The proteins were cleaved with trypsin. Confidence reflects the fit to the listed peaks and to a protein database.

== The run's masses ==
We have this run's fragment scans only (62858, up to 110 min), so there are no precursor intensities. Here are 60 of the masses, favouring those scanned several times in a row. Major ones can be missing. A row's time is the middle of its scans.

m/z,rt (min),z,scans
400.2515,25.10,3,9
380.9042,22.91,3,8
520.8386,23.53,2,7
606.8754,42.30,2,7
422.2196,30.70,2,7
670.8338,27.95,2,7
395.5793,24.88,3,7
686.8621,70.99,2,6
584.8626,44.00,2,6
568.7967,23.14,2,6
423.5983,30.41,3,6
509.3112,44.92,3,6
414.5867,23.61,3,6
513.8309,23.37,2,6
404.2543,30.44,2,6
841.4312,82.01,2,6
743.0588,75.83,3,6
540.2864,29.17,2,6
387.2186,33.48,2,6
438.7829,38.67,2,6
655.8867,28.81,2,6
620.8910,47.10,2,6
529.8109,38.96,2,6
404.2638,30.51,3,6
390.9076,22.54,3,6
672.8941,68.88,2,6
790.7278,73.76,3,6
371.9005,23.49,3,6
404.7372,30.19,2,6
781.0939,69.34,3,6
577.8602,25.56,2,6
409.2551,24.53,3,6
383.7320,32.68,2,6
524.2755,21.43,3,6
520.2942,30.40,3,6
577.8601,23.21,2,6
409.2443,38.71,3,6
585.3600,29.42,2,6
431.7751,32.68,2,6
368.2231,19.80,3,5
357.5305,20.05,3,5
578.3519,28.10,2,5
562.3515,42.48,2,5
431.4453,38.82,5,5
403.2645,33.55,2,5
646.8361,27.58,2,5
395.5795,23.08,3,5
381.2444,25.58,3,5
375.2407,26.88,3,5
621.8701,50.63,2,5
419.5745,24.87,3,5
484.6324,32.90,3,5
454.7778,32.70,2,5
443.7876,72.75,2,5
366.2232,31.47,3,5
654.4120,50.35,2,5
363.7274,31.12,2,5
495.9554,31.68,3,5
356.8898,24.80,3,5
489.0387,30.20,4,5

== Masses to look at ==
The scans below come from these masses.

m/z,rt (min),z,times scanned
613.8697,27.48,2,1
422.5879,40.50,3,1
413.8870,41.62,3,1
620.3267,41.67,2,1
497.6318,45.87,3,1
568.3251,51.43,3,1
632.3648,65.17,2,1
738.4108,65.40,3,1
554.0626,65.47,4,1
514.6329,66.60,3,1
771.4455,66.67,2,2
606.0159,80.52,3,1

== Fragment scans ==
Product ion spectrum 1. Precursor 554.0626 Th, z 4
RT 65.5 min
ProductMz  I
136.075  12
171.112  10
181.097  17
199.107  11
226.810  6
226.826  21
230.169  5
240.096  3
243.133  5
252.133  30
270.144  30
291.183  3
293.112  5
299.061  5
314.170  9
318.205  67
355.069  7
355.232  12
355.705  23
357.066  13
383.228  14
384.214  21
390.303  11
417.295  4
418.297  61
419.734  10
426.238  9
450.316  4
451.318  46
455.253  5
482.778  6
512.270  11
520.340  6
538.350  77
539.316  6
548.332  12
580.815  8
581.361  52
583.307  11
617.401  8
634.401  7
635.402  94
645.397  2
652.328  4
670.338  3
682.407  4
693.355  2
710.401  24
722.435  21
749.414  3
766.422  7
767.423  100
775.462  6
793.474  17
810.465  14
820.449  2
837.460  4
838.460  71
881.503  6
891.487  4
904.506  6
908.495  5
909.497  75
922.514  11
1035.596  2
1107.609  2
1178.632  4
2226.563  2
Fragment annotation:
451.318  y1
538.350  y2
635.402  y3
318.205  y3++
722.435  y4
793.474  y5
922.514  y6
1035.596  y7
418.297  b1
581.361  b2
710.401  b3
767.423  b4
838.460  b5
909.497  b6
1178.632  b9
520.340  y2-H2O
775.462  y5-H2O
904.506  y6-H2O
749.414  b4-H2O
820.449  b5-H2O
891.487  b6-H2O
390.303  a1
682.407  a3
810.465  a5
881.503  a6
171.112  int PT-CO
181.097  int PT-H2O
199.107  int PT
243.133  int IE
252.133  int APT-H2O
270.144  int APT
293.112  int YE
314.170  int AIE
383.228  int PTAI
512.270  int PTAIE
583.307  int PTAIEA
136.075  Imm-Y
ID: [TMTpro]-LYEGAAPTAIEASPSK[TMTpro] [99%]

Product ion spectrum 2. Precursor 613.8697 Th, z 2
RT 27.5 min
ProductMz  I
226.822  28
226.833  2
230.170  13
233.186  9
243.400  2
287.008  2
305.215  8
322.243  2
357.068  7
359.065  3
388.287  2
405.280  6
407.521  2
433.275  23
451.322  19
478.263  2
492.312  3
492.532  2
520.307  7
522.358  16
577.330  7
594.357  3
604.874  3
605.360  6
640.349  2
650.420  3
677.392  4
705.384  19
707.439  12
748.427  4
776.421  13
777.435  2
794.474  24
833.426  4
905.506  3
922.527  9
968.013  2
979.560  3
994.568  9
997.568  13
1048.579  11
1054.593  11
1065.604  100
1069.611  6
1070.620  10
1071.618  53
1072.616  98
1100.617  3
Fragment annotation:
451.322  y1
522.358  y2
707.439  y4
794.474  y5
433.275  b2
520.307  b3
705.384  b5
776.421  b6
777.435  y5-NH3
405.280  a2
492.312  a3
677.392  a5
748.427  a6
604.874  parent-H2O++
605.360  parent-NH3++
305.215  tag ion
ID: [TMTpro]-AGSQGAK[TMTpro] [60%]; or [TMTpro]-AGSGQAK[TMTpro] [25%]
The peaks leave doubt about the order of one residue pair.

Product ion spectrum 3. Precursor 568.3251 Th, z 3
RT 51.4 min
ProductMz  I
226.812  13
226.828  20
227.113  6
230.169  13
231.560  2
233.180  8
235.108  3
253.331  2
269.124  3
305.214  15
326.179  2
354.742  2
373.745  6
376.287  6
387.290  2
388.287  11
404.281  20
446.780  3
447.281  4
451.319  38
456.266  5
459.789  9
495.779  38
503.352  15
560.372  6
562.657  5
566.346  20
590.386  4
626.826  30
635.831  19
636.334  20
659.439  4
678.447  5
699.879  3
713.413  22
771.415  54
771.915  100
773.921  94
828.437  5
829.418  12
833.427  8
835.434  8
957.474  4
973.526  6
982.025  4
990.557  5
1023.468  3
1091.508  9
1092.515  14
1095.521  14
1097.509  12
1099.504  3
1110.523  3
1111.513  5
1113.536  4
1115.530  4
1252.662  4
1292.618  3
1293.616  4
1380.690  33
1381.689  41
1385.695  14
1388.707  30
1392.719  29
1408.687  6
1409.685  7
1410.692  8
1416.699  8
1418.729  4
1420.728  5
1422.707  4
Fragment annotation:
451.319  y1
566.346  y2
713.413  y3
828.437  y4
957.474  y5
404.281  b1
503.352  b2
590.386  b3
373.745  b4++
990.557  b6
495.779  b6++
626.826  b8++
973.526  b6-NH3
376.287  a1
305.214  tag ion
ID: [TMTpro]-VVSREDFDK[TMTpro] [99%]

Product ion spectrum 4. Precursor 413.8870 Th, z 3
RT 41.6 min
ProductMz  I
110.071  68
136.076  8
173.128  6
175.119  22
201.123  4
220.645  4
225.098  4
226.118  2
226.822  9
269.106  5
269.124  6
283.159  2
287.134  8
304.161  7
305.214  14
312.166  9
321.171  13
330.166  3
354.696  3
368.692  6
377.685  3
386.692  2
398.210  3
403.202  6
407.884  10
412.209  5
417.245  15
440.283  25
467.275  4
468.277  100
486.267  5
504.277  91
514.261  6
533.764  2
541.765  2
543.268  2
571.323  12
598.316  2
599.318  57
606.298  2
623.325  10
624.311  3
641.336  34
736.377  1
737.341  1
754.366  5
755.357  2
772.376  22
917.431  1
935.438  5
Fragment annotation:
175.119  y1
304.161  y2
417.245  y3
504.277  y4
641.336  y5
321.171  y5++
772.376  y6
386.692  y6++
468.277  b1
599.318  b2
736.377  b3
368.692  b3++
412.209  b4++
287.134  y2-NH3
486.267  y4-H2O
623.325  y5-H2O
624.311  y5-NH3
312.166  y5-H2O++
754.366  y6-H2O
377.685  y6-H2O++
403.202  b4-H2O++
440.283  a1
571.323  a2
407.884  parent-H2O+++
173.128  int SL-CO
201.123  int SL
225.098  int HS
269.106  int MH
330.166  int SLE
110.071  Imm-H
136.076  Imm-Y
305.214  tag ion
ID: [TMTpro]-YMHSLER [99%]

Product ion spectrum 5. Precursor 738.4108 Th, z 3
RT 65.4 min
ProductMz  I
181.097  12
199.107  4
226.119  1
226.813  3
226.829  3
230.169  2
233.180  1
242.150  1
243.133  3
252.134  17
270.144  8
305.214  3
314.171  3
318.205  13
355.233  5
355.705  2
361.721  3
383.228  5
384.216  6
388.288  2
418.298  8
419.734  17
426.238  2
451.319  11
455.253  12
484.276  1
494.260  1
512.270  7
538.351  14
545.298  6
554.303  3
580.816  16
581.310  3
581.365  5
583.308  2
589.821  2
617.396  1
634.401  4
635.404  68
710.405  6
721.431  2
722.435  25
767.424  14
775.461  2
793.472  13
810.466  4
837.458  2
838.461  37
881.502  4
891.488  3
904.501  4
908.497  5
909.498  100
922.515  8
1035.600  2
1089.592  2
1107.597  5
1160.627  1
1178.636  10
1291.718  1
The same neutral mass as scan 1, at another charge and at about the same time. Recurring here: that scan's y1, y2, y3, y3++, y4, y5, y6 and y7.
Fragment annotation:
451.319  y1
538.351  y2
635.404  y3
318.205  y3++
722.435  y4
361.721  y4++
793.472  y5
922.515  y6
1035.600  y7
418.298  b1
581.365  b2
710.405  b3
767.424  b4
838.461  b5
909.498  b6
1107.597  b8
1178.636  b9
1291.718  b10
617.396  y3-H2O
775.461  y5-H2O
904.501  y6-H2O
891.488  b6-H2O
1089.592  b8-H2O
1160.627  b9-H2O
810.466  a5
881.502  a6
181.097  int PT-H2O
199.107  int PT
243.133  int IE
252.134  int APT-H2O
270.144  int APT
314.171  int AIE
383.228  int PTAI
512.270  int PTAIE
583.308  int PTAIEA
305.214  tag ion
ID: [TMTpro]-LYEGAAPTAIEASPSK[TMTpro] [90%]

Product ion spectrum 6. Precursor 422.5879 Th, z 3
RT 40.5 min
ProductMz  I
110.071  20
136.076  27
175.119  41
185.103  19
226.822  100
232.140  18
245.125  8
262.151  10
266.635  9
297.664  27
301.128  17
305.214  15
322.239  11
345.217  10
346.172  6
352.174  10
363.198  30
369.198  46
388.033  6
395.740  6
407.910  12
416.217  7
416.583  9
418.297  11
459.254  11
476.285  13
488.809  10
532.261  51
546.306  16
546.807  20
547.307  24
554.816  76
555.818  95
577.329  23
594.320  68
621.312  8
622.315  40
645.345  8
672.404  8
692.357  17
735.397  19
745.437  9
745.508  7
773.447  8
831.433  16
Fragment annotation:
175.119  y1
262.151  y2
363.198  y3
476.285  y4
577.329  y5
692.357  y6
418.297  b1
345.217  b3++
395.740  b4++
245.125  y2-NH3
346.172  y3-NH3
459.254  y4-NH3
831.433  y7-NH3
416.217  y7-NH3++
672.404  b3-NH3
773.447  b4-NH3
416.583  parent-H2O+++
305.214  tag ion
ID: [TMTpro]-LRDTITSR [99%]

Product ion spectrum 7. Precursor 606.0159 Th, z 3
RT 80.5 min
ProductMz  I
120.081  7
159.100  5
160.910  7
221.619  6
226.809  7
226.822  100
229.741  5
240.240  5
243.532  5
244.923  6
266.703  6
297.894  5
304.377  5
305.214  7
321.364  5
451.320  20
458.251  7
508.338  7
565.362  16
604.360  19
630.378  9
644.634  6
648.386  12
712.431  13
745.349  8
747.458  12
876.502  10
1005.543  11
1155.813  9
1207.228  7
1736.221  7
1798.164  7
Fragment annotation:
451.320  y1
565.362  y2
712.431  y3
648.386  b3
747.458  b4
876.502  b5
1005.543  b6
630.378  b3-H2O
120.081  Imm-F
305.214  tag ion
ID: [TMTpro]-ELTVEEVFNK[TMTpro] [99%]

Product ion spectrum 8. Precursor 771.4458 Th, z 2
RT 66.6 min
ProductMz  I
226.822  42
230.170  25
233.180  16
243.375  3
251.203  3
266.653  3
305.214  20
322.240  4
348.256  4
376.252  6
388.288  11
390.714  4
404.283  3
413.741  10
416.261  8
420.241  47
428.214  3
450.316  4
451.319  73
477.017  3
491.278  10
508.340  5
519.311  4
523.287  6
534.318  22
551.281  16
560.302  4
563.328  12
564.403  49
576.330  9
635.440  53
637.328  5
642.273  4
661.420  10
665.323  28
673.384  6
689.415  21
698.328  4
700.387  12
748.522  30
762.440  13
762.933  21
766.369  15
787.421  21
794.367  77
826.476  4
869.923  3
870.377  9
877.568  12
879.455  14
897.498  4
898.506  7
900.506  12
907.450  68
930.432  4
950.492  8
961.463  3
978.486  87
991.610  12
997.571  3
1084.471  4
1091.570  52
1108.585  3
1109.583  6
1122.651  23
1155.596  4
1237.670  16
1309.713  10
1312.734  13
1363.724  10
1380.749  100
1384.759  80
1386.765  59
Fragment annotation:
451.319  y1
564.403  y2
635.440  y3
748.522  y4
877.568  y5
991.610  y6
1122.651  y7
420.241  b1
551.281  b2
665.323  b3
794.367  b4
907.450  b5
978.486  b6
1091.570  b7
961.463  b6-NH3
523.287  a2
637.328  a3
766.369  a4
879.455  a5
950.492  a6
762.440  parent-H2O++
762.933  parent-NH3++
428.214  int NELA
305.214  tag ion
ID: [TMTpro]-DMNELALK[TMTpro] [99%]

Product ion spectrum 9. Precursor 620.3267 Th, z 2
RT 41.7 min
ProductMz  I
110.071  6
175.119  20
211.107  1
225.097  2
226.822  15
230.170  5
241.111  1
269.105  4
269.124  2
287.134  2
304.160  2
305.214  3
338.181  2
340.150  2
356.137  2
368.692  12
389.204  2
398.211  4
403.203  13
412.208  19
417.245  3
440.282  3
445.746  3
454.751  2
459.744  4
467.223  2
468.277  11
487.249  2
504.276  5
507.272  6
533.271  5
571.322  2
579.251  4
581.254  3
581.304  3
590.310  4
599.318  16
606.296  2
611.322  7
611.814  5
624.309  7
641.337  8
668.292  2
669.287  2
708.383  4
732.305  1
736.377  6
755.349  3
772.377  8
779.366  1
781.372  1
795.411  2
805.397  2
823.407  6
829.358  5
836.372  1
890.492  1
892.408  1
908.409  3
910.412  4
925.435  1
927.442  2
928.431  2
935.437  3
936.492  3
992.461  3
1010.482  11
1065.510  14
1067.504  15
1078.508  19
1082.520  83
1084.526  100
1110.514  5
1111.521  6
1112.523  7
Same neutral mass as scan 4, at another charge and at about the same time. Recurring here: that scan's b3, b4++, y1, y2, y3, y4, y5 and y6.
Fragment annotation:
175.119  y1
304.160  y2
417.245  y3
504.276  y4
641.337  y5
772.377  y6
468.277  b1
599.318  b2
736.377  b3
823.407  b4
412.208  b4++
936.492  b5
533.271  b6++
287.134  y2-NH3
487.249  y4-NH3
624.309  y5-NH3
755.349  y6-NH3
581.304  b2-H2O
805.397  b4-H2O
403.203  b4-H2O++
459.744  b5-H2O++
440.282  a1
571.322  a2
708.383  a3
795.411  a4
611.322  parent-H2O++
611.814  parent-NH3++
338.181  int HSL
356.137  int MHS
467.223  int HSLE
110.071  Imm-H
305.214  tag ion
ID: [TMTpro]-YMHSLER [99%]

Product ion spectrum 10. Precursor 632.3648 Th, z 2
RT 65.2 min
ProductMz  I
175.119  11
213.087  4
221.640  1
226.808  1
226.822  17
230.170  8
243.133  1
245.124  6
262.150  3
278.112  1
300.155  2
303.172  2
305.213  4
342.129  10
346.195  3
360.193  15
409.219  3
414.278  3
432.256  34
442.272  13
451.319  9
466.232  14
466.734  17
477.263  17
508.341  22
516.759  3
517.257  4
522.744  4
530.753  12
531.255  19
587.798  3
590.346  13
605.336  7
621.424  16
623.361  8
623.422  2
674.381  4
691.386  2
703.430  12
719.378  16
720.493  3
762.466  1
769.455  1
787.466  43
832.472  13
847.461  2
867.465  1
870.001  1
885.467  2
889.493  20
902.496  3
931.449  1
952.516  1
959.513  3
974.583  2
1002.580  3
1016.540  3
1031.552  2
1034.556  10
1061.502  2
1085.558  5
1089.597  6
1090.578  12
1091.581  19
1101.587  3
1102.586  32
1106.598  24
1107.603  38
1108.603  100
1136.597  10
Fragment annotation:
175.119  y1
262.150  y2
432.256  y4
674.381  y6
787.466  y7
902.496  y8
477.263  b2
590.346  b3
703.430  b4
832.472  b5
889.493  b6
1002.580  b7
245.124  y2-NH3
769.455  y7-H2O
885.467  y8-NH3
974.583  a7
623.361  parent-H2O++
300.155  int LEG
305.213  tag ion
ID: [TMTpro]-GDLLEGISR [99%]

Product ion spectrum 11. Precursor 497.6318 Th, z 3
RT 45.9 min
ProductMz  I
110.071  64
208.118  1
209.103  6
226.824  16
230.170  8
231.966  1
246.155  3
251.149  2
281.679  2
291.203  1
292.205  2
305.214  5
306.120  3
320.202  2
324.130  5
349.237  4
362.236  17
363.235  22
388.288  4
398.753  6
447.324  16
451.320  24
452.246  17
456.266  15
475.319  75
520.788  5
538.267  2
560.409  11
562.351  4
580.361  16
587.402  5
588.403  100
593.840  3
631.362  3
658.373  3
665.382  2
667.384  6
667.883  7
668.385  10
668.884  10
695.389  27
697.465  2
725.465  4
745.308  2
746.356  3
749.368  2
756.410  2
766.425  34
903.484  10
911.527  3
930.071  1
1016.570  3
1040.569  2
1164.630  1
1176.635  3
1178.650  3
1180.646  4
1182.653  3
Fragment annotation:
451.320  y1
580.361  y2
695.389  y3
766.425  y4
903.484  y5
452.246  y5++
1016.570  y6
362.236  b1
475.319  b2
588.403  b3
725.465  b4
363.235  b4++
398.753  b5++
911.527  b6
456.266  b6++
1040.569  b7
520.788  b7++
562.351  y2-H2O
281.679  y2-H2O++
447.324  a2
560.409  a3
697.465  a4
209.103  int HA
251.149  int IH
324.130  int HAD
110.071  Imm-H
305.214  tag ion
ID: [TMTpro]-GIIHADEK[TMTpro] [99%]

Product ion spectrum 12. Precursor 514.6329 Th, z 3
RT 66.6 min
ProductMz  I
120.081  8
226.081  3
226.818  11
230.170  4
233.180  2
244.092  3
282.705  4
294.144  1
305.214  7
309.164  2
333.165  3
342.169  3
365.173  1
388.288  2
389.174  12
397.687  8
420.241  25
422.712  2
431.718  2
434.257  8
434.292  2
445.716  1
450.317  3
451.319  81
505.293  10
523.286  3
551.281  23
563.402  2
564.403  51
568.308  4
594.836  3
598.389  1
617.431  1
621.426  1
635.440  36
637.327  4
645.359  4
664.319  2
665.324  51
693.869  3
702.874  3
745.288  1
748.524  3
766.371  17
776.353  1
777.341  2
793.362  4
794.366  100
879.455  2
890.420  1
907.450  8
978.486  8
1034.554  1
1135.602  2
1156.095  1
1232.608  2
The same neutral mass as scan 8, at another charge and at about the same time. Shared peaks include that scan's b3, b4, b5, b6, y1, y2, y3 and y4.
Fragment annotation:
451.319  y1
564.403  y2
282.705  y2++
635.440  y3
748.524  y4
420.241  b1
551.281  b2
665.324  b3
794.366  b4
907.450  b5
978.486  b6
434.292  y1-NH3
617.431  y3-H2O
776.353  b4-H2O
777.341  b4-NH3
890.420  b5-NH3
523.286  a2
637.327  a3
766.371  a4
879.455  a5
226.081  int NE-H2O
244.092  int NE
305.214  tag ion
ID: [TMTpro]-DMNELALK[TMTpro] [99%]

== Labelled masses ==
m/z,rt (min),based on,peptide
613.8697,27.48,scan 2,[TMTpro]-AGSQGAK[TMTpro] (uncertain)
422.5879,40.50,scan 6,[TMTpro]-LRDTITSR
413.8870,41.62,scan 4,[TMTpro]-YMHSLER
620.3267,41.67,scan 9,[TMTpro]-YMHSLER
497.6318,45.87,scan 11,[TMTpro]-GIIHADEK[TMTpro]
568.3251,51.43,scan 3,[TMTpro]-VVSREDFDK[TMTpro]
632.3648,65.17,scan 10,[TMTpro]-GDLLEGISR
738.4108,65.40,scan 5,[TMTpro]-LYEGAAPTAIEASPSK[TMTpro]
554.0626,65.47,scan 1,[TMTpro]-LYEGAAPTAIEASPSK[TMTpro]
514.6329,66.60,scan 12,[TMTpro]-DMNELALK[TMTpro]
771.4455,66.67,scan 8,[TMTpro]-DMNELALK[TMTpro]
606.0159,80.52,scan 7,[TMTpro]-ELTVEEVFNK[TMTpro]